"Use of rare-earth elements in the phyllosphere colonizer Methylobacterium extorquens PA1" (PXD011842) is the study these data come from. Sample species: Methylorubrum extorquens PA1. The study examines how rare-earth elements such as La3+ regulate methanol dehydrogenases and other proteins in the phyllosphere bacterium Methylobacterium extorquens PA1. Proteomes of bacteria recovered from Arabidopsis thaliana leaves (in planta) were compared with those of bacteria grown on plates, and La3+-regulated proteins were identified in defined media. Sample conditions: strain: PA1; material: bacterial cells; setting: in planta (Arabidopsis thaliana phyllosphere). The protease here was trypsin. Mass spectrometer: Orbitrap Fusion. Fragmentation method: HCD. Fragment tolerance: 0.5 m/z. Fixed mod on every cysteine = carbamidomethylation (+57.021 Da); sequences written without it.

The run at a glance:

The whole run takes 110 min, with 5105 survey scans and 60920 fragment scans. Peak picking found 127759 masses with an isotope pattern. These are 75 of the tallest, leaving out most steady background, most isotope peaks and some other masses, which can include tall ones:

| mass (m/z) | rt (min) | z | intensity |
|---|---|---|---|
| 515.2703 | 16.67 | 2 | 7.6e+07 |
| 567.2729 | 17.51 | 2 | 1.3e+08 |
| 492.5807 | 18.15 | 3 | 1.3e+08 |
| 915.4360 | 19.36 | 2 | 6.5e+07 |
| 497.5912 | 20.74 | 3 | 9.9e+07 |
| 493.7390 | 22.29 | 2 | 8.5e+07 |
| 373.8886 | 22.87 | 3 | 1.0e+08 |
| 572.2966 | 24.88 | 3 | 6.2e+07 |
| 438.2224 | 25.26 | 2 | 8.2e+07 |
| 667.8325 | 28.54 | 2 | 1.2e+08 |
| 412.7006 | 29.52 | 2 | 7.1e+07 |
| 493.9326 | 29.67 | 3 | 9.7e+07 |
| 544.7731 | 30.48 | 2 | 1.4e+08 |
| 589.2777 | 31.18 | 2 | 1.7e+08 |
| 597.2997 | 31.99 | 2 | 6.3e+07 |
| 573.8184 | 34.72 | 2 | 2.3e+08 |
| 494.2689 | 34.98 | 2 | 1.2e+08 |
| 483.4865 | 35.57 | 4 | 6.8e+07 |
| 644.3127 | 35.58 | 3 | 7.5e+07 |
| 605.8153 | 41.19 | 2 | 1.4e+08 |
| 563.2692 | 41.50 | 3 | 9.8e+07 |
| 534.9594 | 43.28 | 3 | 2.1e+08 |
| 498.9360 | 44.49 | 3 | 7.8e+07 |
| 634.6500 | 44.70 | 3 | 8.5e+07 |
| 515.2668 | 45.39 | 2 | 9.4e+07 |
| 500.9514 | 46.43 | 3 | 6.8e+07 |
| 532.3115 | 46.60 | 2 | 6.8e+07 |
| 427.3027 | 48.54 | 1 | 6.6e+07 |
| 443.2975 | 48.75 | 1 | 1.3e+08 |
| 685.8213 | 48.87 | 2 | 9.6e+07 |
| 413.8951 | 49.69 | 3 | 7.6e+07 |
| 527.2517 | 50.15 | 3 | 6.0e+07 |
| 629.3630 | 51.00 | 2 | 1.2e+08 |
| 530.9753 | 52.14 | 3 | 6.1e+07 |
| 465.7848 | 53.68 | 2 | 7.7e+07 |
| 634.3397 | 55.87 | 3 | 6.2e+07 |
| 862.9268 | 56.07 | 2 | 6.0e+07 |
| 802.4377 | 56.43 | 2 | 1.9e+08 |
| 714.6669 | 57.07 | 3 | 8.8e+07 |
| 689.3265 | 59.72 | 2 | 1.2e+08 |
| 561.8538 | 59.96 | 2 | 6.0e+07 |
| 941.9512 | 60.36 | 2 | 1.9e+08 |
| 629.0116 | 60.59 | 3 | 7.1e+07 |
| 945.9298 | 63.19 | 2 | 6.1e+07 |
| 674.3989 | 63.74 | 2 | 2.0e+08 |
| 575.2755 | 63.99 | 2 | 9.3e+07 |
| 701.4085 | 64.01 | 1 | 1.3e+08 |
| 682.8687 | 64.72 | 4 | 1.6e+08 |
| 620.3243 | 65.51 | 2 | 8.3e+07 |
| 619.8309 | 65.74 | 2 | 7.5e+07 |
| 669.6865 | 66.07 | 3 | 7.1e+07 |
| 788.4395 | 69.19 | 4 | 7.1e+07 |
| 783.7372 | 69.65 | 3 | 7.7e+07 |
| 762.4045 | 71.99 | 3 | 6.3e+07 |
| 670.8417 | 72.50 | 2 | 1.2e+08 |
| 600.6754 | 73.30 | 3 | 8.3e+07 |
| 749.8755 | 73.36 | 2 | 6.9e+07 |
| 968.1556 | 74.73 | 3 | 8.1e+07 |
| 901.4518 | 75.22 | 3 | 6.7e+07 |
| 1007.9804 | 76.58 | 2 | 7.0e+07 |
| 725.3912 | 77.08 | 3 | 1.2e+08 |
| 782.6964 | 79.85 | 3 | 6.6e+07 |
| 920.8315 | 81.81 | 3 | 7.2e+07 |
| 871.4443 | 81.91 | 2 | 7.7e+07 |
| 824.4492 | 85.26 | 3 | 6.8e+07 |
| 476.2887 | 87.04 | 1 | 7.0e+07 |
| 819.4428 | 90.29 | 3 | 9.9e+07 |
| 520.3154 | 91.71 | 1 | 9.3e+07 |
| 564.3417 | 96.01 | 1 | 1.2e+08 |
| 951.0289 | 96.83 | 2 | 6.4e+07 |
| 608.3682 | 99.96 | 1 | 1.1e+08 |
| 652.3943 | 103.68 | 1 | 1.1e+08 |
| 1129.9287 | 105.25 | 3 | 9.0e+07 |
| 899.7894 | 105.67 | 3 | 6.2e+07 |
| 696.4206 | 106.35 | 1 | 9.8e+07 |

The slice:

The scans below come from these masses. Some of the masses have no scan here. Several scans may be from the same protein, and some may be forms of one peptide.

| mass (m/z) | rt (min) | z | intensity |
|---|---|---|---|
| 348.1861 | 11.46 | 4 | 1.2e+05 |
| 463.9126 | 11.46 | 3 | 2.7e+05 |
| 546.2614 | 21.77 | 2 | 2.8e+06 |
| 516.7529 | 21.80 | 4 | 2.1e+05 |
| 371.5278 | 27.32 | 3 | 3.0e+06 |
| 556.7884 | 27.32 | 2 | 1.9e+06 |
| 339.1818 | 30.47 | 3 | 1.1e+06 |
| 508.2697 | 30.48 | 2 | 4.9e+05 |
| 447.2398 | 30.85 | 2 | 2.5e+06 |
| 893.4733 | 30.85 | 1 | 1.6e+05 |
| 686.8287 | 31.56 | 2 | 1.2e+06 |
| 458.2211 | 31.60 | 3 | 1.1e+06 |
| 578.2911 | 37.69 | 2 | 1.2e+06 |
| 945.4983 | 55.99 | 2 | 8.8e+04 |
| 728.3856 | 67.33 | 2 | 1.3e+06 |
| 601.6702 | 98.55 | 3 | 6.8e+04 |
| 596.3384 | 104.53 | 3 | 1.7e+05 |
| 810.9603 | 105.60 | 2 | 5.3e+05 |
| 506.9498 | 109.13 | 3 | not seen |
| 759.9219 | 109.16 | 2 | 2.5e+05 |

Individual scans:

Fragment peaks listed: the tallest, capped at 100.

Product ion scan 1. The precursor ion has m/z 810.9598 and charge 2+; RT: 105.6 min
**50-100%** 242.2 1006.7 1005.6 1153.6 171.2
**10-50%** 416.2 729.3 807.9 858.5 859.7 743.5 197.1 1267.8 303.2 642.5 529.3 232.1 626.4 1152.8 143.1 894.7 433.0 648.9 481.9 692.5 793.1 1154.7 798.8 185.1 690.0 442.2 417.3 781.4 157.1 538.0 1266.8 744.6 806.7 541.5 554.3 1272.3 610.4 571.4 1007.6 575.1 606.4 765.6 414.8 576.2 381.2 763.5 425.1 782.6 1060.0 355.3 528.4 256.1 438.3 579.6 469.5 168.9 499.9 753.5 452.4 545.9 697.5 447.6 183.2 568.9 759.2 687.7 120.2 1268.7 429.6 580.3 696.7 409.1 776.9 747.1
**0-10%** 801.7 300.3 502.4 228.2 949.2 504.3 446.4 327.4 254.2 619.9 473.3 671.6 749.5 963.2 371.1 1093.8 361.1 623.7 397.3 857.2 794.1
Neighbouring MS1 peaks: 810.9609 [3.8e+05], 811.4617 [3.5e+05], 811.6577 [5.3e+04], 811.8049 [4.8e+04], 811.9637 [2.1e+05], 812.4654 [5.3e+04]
Peptide: VAALNFFDTLIIAGR
Assignment confidence: confident
Protein: Zn-binding quinone oxidoreductase (TK0001_5229, A0A2N9AWV2, Methylorubrum extorquens)
Explained peaks:
mz,ion
120.2,Imm-F
143.1,a2+
157.1,y1-H2O+
171.2,b2+
232.1,y2+
242.2,b3+
303.2,y3+
355.3,b4+
416.2,y4+
452.4,b5-NH3+
529.3,y5+
642.5,y6+
743.5,y7+
744.6,y7+ isotope
763.5,b7+
858.5,y8+
1005.6,y9+
1152.8,y10+
1266.8,y11+

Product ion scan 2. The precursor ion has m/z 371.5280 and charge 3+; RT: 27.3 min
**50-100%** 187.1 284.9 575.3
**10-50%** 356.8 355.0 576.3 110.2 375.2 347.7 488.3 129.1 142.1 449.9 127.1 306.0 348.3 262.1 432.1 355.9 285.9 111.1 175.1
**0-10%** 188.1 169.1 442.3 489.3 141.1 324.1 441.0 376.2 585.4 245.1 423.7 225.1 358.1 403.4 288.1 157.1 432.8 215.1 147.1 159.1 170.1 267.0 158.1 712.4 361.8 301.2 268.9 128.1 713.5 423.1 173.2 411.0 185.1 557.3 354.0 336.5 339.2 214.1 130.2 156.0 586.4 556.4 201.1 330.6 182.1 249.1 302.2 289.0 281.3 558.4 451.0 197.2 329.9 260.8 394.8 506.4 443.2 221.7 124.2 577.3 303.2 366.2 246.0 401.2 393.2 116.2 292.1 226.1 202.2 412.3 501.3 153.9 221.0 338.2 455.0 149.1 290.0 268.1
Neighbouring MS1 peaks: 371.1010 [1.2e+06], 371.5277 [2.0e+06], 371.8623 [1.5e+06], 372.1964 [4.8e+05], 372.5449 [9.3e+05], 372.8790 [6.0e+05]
Peptide: DVGEHSIISR
Assignment confidence: confident
Protein: Carbon starvation protein A (cstA, A0A2N9AT46, Methylorubrum extorquens)
Explained peaks:
mz,ion
110.2,Imm-H
175.1,y1+
187.1,a2+
215.1,b2+
262.1,y2+
347.7,y6-H2O++
356.8,y6++
375.2,y3+
376.2,y3+ isotope
449.9,y8++
488.3,y4+
489.3,y4+ isotope
575.3,y5+
576.3,y5+ isotope
712.4,y6+

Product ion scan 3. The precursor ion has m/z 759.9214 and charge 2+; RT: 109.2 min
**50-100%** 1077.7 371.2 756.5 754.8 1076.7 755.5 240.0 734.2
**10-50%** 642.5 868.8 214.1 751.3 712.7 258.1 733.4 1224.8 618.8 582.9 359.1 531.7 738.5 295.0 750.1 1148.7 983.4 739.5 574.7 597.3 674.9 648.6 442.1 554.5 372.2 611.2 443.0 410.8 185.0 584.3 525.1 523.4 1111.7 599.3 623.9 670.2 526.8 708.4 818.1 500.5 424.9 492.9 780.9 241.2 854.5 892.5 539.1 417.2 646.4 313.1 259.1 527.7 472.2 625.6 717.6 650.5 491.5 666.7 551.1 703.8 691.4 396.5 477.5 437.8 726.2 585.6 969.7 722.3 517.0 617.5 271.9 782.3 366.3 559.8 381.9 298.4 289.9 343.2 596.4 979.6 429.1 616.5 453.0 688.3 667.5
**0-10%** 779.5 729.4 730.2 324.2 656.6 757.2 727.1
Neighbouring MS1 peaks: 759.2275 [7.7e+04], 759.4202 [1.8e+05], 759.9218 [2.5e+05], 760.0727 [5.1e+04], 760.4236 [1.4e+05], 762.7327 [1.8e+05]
Peptide: FM(+15.99)LQDLLGLLSPR
Assignment confidence: probable
Protein: Carbon starvation protein A (cstA, A0A2N9AT46, Methylorubrum extorquens)
Explained peaks:
mz,ion
295.0,b2+
359.1,y3+
472.2,y4+
642.5,y6+
751.3,precursor-H2O++
755.5,y7+
868.8,y8+
983.4,y9+
1111.7,y10+
1224.8,y11+

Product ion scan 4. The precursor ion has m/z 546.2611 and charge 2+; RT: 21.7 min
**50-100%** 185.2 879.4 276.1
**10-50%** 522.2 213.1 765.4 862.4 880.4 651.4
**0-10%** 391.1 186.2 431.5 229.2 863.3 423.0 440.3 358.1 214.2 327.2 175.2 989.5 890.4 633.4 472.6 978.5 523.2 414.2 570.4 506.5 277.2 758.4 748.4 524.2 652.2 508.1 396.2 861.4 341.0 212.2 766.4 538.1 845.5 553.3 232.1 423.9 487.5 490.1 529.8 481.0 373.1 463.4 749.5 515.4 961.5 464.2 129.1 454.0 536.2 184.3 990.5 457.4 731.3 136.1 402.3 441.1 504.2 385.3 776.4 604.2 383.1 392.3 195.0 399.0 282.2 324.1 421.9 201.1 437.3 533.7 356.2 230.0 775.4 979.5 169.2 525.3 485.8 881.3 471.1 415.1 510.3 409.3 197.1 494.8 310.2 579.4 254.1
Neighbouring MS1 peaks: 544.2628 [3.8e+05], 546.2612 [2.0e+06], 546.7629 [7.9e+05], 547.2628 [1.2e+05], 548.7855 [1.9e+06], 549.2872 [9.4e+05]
Peptide: LVNNEMDTR
Assignment confidence: confident
Protein: Carbon starvation protein A (cstA, A0A2N9AT46, Methylorubrum extorquens)
Explained peaks:
mz,ion
175.2,y1+
185.2,a2+
213.1,b2+
276.1,y2+
327.2,b3+
373.1,y3-H2O+
391.1,y3+
392.3,y3+ isotope
440.3,y7++
522.2,y4+
523.2,y4+ isotope
553.3,b5-NH3+
570.4,b5+
633.4,y5-H2O+
651.4,y5+
652.2,y5+ isotope
748.4,y6-NH3+
749.5,y6-NH3+ isotope
765.4,y6+
766.4,y6+ isotope
861.4,y7-H2O+
862.4,y7-NH3+
863.3,y7-NH3+ isotope
879.4,y7+
880.4,y7+ isotope
978.5,y8+
979.5,y8+ isotope

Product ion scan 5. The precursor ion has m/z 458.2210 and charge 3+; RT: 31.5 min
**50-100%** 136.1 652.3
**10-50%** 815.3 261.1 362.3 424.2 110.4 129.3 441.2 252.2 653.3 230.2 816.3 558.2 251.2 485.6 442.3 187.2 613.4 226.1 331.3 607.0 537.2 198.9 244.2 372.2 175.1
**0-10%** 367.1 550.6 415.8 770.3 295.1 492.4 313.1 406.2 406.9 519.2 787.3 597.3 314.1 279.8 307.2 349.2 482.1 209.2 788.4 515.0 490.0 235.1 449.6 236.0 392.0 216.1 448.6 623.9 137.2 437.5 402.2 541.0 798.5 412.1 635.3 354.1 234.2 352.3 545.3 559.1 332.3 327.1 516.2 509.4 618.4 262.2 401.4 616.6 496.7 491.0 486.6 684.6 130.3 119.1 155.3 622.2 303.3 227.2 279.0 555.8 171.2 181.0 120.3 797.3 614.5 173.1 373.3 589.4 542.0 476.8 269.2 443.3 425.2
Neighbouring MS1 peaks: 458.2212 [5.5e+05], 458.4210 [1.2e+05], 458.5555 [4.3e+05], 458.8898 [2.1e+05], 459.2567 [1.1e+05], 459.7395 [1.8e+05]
Peptide: HNDGLDYVPTNK
Assignment confidence: confident
Protein: Carbon starvation protein A (cstA, A0A2N9AT46, Methylorubrum extorquens)
Explained peaks:
mz,ion
136.1,Imm-Y
230.2,y4++
235.1,b2-NH3+
244.2,y2-NH3+
252.2,b2+
261.1,y2+
349.2,b3-H2O+
362.3,y3+
367.1,b3+
406.2,b4-H2O+
424.2,b4+
425.2,b4+ isotope
441.2,y4-H2O+
519.2,b5-H2O+
537.2,b5+
558.2,y5+
559.1,y5+ isotope
652.3,b6+
653.3,b6+ isotope
815.3,b7+
816.3,b7+ isotope

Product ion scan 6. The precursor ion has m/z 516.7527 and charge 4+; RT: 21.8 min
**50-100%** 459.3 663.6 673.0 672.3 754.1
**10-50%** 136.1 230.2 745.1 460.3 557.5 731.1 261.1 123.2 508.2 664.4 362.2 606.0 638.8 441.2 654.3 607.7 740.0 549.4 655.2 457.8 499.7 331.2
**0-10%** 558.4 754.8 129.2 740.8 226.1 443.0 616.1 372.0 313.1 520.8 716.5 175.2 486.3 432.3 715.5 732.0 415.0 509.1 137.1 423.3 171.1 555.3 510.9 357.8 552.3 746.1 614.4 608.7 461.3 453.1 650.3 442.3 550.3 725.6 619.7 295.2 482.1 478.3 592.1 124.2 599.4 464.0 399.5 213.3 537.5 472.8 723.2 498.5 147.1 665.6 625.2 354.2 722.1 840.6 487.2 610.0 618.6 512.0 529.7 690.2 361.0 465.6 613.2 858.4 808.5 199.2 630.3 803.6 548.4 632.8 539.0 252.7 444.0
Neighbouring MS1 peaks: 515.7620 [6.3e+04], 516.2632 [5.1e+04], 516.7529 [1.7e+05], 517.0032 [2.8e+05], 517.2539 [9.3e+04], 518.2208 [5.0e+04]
Against scan 5, the neutral mass is about 691.34 Da heavier. Shared peaks include that scan's y2+, y3+ and y4++.
Peptide: ETPAHRHNDGLDYVPTNK
Assignment confidence: confident
Protein: Carbon starvation protein A (cstA, A0A2N9AT46, Methylorubrum extorquens)
Explained peaks:
mz,ion
129.2,y1-H2O+
136.1,Imm-Y
147.1,y1+
230.2,y4++
261.1,y2+
362.2,y3+
441.2,y4-H2O+
459.3,y4+
460.3,y4+ isotope
508.2,a5+
549.4,b10-H2O++
663.6,b12-H2O++
672.3,b12++
745.1,b13-H2O++
754.1,b13++

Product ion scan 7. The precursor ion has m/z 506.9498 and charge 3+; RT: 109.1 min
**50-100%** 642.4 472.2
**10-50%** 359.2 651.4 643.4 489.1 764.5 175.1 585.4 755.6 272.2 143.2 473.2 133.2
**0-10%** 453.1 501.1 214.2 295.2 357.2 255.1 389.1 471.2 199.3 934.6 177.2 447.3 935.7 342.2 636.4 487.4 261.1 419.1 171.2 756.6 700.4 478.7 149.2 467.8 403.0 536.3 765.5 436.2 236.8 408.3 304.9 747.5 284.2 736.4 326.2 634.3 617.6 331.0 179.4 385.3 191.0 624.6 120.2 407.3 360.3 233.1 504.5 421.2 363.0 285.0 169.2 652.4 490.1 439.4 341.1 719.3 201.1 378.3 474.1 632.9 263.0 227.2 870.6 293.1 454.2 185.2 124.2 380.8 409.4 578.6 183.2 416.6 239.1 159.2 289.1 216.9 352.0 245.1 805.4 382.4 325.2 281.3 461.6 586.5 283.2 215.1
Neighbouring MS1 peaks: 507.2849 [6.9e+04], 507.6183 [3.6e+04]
The same neutral mass as scan 3, in a different charge state and at about the same time. Recurring here: scan 3's b2+, y3+, y4+, y6+ and y7+.
Peptide: FM(+15.99)LQDLLGLLSPR
Assignment confidence: confident
Protein: Carbon starvation protein A (cstA, A0A2N9AT46, Methylorubrum extorquens)
Explained peaks:
mz,ion
175.1,y1+
255.1,y2-NH3+
272.2,y2+
295.2,b2+
359.2,y3+
360.3,y3+ isotope
408.3,b3+
472.2,y4+
473.2,y4+ isotope
501.1,precursor-H2O+++
536.3,b4+
585.4,y5+
586.5,y5+ isotope
642.4,y6+
643.4,y6+ isotope
651.4,b5+
652.4,b5+ isotope
755.6,y7+
756.6,y7+ isotope
764.5,b6+
765.5,b6+ isotope

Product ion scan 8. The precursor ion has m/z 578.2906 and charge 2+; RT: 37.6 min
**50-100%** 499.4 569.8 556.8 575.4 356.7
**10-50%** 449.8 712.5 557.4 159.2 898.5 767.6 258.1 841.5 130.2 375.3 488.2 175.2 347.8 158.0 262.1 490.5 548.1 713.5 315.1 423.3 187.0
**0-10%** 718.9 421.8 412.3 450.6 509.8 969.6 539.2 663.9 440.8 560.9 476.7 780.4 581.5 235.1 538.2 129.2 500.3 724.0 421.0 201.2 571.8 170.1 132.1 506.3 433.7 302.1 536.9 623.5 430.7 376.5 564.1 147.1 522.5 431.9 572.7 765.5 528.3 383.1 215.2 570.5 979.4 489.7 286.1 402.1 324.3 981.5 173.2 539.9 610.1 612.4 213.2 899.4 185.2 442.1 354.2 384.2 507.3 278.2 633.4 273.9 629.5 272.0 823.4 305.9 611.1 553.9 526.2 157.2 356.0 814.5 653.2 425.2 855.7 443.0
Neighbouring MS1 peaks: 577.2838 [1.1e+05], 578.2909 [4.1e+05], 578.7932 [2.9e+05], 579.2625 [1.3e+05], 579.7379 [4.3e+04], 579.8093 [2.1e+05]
Compared with scan 2, this peptide measures about 43.00 Da heavier. Shared peaks include that scan's y1+, y2+, y3+, y4+, y5+, y6+, y6++ and y8++. Moved by the same mass: that scan's b2+ to 258.1.
Peptide: (+43.01)-DVGEHSIISR
Assignment confidence: likely
Protein: Carbon starvation protein A (cstA, A0A2N9AT46, Methylorubrum extorquens), if the peptide is right
Explained peaks:
mz,ion
157.2,y1-H2O+
159.2,b1+
175.2,y1+
258.1,b2+
262.1,y2+
315.1,b3+
347.8,y6-H2O++
356.7,y6++
375.3,y3+
412.3,y7-H2O++
449.8,y8++
488.2,y4+
490.5,y9-H2O++
499.4,y9++
575.4,y5+
712.5,y6+
713.5,y6+ isotope
841.5,y7+
898.5,y8+
899.4,y8+ isotope
981.5,b9+

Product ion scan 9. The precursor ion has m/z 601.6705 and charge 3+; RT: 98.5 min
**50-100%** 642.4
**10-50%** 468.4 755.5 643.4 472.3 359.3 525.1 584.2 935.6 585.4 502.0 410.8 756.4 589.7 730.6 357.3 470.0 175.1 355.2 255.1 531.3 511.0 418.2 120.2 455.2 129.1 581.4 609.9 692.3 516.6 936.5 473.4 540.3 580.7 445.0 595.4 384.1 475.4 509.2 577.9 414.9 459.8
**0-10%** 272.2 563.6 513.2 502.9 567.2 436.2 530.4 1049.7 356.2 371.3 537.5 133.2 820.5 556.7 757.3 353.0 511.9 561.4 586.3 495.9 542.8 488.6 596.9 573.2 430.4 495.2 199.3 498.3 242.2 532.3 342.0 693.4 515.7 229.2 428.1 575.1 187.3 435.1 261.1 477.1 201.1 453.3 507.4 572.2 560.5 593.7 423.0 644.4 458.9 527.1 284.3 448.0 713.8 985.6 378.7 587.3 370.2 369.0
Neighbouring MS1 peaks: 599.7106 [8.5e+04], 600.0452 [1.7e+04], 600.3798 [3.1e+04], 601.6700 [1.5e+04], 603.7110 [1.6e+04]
Against scan 3, this peptide measures about 284.16 Da heavier. Recurring here: scan 3's y3+, y4+, y6+ and y7+.
Peptide: AGRFM(+15.99)LQDLLGLLSPR
Assignment confidence: confident
Protein: Carbon starvation protein A (cstA, A0A2N9AT46, Methylorubrum extorquens)
Explained peaks:
mz,ion
120.2,Imm-F
129.1,b2+
175.1,y1+
272.2,y2+
359.3,y3+
410.8,b7++
468.4,b8++
472.3,y4+
473.4,y4+ isotope
525.1,b9++
581.4,b10++
585.4,y5+
586.3,y5+ isotope
609.9,b11++
642.4,y6+
643.4,y6+ isotope
692.3,b6+
693.4,b6+ isotope
755.5,y7+
756.4,y7+ isotope
820.5,b7+

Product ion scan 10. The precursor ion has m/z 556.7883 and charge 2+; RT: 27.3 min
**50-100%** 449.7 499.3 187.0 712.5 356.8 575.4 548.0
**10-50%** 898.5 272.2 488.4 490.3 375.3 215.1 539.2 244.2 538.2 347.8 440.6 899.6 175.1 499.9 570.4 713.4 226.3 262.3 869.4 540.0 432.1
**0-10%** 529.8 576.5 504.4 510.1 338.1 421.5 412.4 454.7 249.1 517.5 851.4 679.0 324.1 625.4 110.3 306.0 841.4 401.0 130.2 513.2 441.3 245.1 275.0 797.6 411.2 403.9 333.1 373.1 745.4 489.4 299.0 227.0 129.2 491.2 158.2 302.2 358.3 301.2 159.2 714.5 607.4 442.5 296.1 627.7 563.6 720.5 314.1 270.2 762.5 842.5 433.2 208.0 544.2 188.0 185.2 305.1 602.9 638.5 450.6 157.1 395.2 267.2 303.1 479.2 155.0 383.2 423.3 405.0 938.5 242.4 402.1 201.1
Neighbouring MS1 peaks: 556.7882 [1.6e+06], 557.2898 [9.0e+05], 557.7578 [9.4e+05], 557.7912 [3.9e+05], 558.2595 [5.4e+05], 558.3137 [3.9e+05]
The same neutral mass as scan 2, at another charge and at about the same time. Shared peaks include scan 2's y1+, y2+, y3+, y4+, y5+, y6+, y6++ and y8++.
Peptide: DVGEHSIISR
Assignment confidence: confident
Protein: Carbon starvation protein A (cstA, A0A2N9AT46, Methylorubrum extorquens)
Explained peaks:
mz,ion
175.1,y1+
187.0,a2+
215.1,b2+
244.2,a3+ or y2-H2O+
262.3,y2+
272.2,b3+
347.8,y6-H2O++
356.8,y6++
358.3,y3-NH3+
375.3,y3+
383.2,b4-H2O+
421.5,y7++
449.7,y8++
488.4,y4+
489.4,y4+ isotope
490.3,y9-H2O++
499.3,y9++
538.2,b5+
548.0,precursor-H2O++
575.4,y5+
576.5,y5+ isotope
625.4,b6+
712.5,y6+
713.4,y6+ isotope
841.4,y7+
842.5,y7+ isotope
898.5,y8+
899.6,y8+ isotope
938.5,b9+

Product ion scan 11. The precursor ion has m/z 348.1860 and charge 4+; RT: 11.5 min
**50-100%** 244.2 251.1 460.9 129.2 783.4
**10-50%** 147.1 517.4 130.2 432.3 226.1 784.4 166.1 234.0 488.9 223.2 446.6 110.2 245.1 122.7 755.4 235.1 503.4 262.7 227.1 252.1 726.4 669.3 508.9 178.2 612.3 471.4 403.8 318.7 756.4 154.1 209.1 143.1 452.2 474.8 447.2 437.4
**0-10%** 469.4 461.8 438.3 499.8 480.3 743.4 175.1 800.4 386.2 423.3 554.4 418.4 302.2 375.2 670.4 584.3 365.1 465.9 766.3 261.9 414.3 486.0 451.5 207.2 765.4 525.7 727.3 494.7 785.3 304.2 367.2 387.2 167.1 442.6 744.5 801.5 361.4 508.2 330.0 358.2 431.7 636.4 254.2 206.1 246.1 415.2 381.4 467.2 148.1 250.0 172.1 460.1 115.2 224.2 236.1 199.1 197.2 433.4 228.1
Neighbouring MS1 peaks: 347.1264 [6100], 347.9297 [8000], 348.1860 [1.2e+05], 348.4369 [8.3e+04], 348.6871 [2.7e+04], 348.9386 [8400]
Peptide: LHNDRPEGGGIPK
Assignment confidence: confident
Protein: DUF2934 domain-containing protein (KEC54_02530, A0A2N9AYT9, Methylorubrum extorquens)
Explained peaks:
mz,ion
110.2,Imm-H
122.7,y2++
129.2,y1-H2O+
147.1,y1+
223.2,a2+
226.1,y2-H2O+
244.2,y2+
251.1,b2+
318.7,b5++
365.1,b3+
414.3,y4+
471.4,y5+
488.9,b9++
517.4,b10++
636.4,b5+

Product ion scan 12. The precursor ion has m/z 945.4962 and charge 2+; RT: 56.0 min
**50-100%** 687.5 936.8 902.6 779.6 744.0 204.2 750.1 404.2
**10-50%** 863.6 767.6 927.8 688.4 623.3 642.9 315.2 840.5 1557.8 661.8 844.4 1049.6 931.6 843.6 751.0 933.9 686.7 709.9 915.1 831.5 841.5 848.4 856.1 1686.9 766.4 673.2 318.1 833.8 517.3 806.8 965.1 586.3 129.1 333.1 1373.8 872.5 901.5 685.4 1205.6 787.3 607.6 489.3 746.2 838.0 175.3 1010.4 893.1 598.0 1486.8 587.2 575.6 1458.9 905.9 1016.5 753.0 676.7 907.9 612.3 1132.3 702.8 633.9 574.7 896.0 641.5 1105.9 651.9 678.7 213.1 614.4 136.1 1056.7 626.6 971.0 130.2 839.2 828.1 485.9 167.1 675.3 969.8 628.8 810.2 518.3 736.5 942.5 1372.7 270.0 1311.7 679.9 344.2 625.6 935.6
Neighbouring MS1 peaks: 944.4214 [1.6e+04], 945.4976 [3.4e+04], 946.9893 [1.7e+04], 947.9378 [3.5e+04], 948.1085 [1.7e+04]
Peptide: IGFLSHADRFSAAIAEGK
Assignment confidence: confident
Protein: Carbon starvation protein A (cstA, A0A2N9AT46, Methylorubrum extorquens)
Explained peaks:
mz,ion
129.1,y1-H2O+
204.2,y2+
318.1,b3+
333.1,y3+
404.2,y4+
517.3,y5+
744.0,b14++
746.2,y8+
779.6,b15++
936.8,precursor-H2O++
1049.6,y10+
1372.7,y13+
1373.8,b13+
1486.8,b14+
1557.8,b15+
1686.9,b16+

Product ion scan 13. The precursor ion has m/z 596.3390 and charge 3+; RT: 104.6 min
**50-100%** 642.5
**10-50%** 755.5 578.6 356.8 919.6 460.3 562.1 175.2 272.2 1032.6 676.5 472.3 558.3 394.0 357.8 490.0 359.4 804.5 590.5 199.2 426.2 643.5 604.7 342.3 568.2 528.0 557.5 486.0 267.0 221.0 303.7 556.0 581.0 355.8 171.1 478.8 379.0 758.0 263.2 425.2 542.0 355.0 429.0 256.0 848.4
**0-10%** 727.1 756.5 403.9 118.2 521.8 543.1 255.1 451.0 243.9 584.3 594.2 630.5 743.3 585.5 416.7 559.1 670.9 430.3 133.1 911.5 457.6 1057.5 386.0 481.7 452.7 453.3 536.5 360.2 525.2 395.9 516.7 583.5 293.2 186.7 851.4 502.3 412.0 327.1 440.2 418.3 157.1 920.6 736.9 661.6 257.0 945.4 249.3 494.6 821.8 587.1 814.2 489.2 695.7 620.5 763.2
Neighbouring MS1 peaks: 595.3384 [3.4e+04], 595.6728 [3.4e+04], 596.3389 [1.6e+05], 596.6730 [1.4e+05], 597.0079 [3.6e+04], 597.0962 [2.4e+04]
Against scan 9, the neutral mass is about 15.99 Da lighter. The peaks in common include scan 9's y1+, y2+, y3+, y4+, y6+ and y7+. Shifted by that mass, divided by the ion's charge: scan 9's b6+ to 676.5, b7+ to 804.5, b8++ to 460.3.
Peptide: AGRFMLQDLLGLLSPR
Assignment confidence: confident
Protein: Carbon starvation protein A (cstA, A0A2N9AT46, Methylorubrum extorquens)
Explained peaks:
mz,ion
175.2,y1+
272.2,y2+
342.3,y3-NH3+
359.4,y3+
460.3,b8++
472.3,y4+
642.5,y6+
643.5,y6+ isotope
676.5,b6+
755.5,y7+
756.5,y7+ isotope
804.5,b7+
919.6,b8+
920.6,b8+ isotope
1032.6,b9+

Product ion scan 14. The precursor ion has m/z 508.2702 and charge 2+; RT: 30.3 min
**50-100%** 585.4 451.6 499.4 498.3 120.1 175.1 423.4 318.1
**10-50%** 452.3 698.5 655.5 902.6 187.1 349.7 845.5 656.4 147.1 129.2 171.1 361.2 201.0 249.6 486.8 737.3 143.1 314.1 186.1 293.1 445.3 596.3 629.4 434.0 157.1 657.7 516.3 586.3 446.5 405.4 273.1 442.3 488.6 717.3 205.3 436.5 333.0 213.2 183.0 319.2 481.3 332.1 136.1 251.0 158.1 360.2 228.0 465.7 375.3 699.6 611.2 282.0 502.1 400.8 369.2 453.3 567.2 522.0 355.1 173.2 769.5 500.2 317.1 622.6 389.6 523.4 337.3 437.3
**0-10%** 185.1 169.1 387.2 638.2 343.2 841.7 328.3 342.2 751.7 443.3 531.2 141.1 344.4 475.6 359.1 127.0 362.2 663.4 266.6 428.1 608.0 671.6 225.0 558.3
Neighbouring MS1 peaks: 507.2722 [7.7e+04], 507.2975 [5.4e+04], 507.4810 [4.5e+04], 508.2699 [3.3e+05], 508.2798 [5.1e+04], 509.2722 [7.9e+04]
Relative to scan 12, the neutral mass is about 874.45 Da lighter. The peaks in common include scan 12's b3+. Shifted by that mass: that scan's y10+ to 175.1 (y1+ here), y13+ to 498.3 (y4+ here).
Peptide: IGFLSHADR
Assignment confidence: confident
Protein: Carbon starvation protein A (cstA, A0A2N9AT46, Methylorubrum extorquens)
Explained peaks:
mz,ion
120.1,Imm-F
143.1,a2+
171.1,b2+
175.1,y1+
318.1,b3+
349.7,y6++
361.2,y3+
362.2,y3+ isotope
423.4,y7++
451.6,y8++
498.3,y4+
499.4,precursor-H2O++
585.4,y5+
586.3,y5+ isotope
655.5,b6+
698.5,y6+
699.6,y6+ isotope
845.5,y7+
902.6,y8+

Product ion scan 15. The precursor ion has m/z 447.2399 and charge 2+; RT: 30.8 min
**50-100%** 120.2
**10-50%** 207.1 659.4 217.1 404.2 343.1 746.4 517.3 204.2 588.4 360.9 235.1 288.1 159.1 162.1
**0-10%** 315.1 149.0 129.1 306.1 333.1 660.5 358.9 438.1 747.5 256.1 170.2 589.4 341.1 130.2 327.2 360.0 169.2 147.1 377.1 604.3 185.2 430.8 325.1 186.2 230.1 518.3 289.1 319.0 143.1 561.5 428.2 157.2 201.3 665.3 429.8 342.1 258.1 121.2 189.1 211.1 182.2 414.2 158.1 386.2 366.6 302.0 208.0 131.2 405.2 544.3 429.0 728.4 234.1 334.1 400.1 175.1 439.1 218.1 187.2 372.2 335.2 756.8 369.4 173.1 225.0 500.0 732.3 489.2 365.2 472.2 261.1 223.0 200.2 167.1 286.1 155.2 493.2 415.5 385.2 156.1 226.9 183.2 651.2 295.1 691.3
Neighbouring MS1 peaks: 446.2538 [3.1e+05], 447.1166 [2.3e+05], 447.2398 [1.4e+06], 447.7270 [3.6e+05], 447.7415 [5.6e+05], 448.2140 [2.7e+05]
Compared with scan 12, the neutral mass is about 996.51 Da lighter. Recurring here: scan 12's y2+, y3+, y4+, y5+ and y8+. Shifted by that mass: that scan's b13+ to 377.1 (b4+ here).
Peptide: FSAAIAEGK
Assignment confidence: confident
Protein: Carbon starvation protein A (cstA, A0A2N9AT46, Methylorubrum extorquens)
Explained peaks:
mz,ion
129.1,y1-H2O+
147.1,y1+
204.2,y2+
207.1,a2+
217.1,b2-H2O+
235.1,b2+
288.1,b3-H2O+
306.1,b3+
315.1,y3-H2O+
333.1,y3+
377.1,b4+
386.2,y4-H2O+
404.2,y4+
405.2,y4+ isotope
517.3,y5+
518.3,y5+ isotope
588.4,y6+
589.4,y6+ isotope
659.4,y7+
660.5,y7+ isotope
728.4,y8-H2O+
746.4,y8+

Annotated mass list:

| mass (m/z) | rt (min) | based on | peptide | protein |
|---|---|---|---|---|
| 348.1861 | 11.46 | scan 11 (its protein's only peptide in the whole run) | LHNDRPEGGGIPK | DUF2934 domain-containing protein (A0A2N9AYT9) (rests on one peptide) |
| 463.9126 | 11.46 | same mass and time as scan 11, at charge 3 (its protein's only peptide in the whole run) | LHNDRPEGGGIPK | DUF2934 domain-containing protein (A0A2N9AYT9) (rests on one peptide) |
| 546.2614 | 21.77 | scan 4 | LVNNEMDTR | cstA |
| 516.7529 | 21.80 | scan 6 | ETPAHRHNDGLDYVPTNK | cstA |
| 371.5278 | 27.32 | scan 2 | DVGEHSIISR | cstA |
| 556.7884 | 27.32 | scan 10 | DVGEHSIISR | cstA |
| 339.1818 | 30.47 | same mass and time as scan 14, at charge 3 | IGFLSHADR | cstA |
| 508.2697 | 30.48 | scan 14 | IGFLSHADR | cstA |
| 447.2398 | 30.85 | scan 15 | FSAAIAEGK | cstA |
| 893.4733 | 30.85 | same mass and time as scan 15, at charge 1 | FSAAIAEGK | cstA |
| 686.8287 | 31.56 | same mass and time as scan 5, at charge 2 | HNDGLDYVPTNK | cstA |
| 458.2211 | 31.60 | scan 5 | HNDGLDYVPTNK | cstA |
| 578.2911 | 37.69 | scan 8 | (+43.01)-DVGEHSIISR (uncertain) | cstA, if the peptide is right |
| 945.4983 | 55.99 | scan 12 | IGFLSHADRFSAAIAEGK | cstA |
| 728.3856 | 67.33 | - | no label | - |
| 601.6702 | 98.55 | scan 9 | AGRFM(+15.99)LQDLLGLLSPR | cstA |
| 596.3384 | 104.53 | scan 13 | AGRFMLQDLLGLLSPR | cstA |
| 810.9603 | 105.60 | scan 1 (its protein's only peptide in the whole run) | VAALNFFDTLIIAGR | Zn-binding quinone oxidoreductase (A0A2N9AWV2) (rests on one peptide) |
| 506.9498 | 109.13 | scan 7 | FM(+15.99)LQDLLGLLSPR | cstA |
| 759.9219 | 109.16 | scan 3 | FM(+15.99)LQDLLGLLSPR | cstA |

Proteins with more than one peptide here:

- Scans 2, 3, 4, 5, 6, 7, 9, 10, 12, 13, 14 and 15: 9 peptides of Carbon starvation protein A (cstA, A0A2N9AT46, Methylorubrum extorquens). These scans cover residues 68-85, 353-361, 429-438, 488-503 and 603-620 of its 685 residues. Scan 8 may belong here too.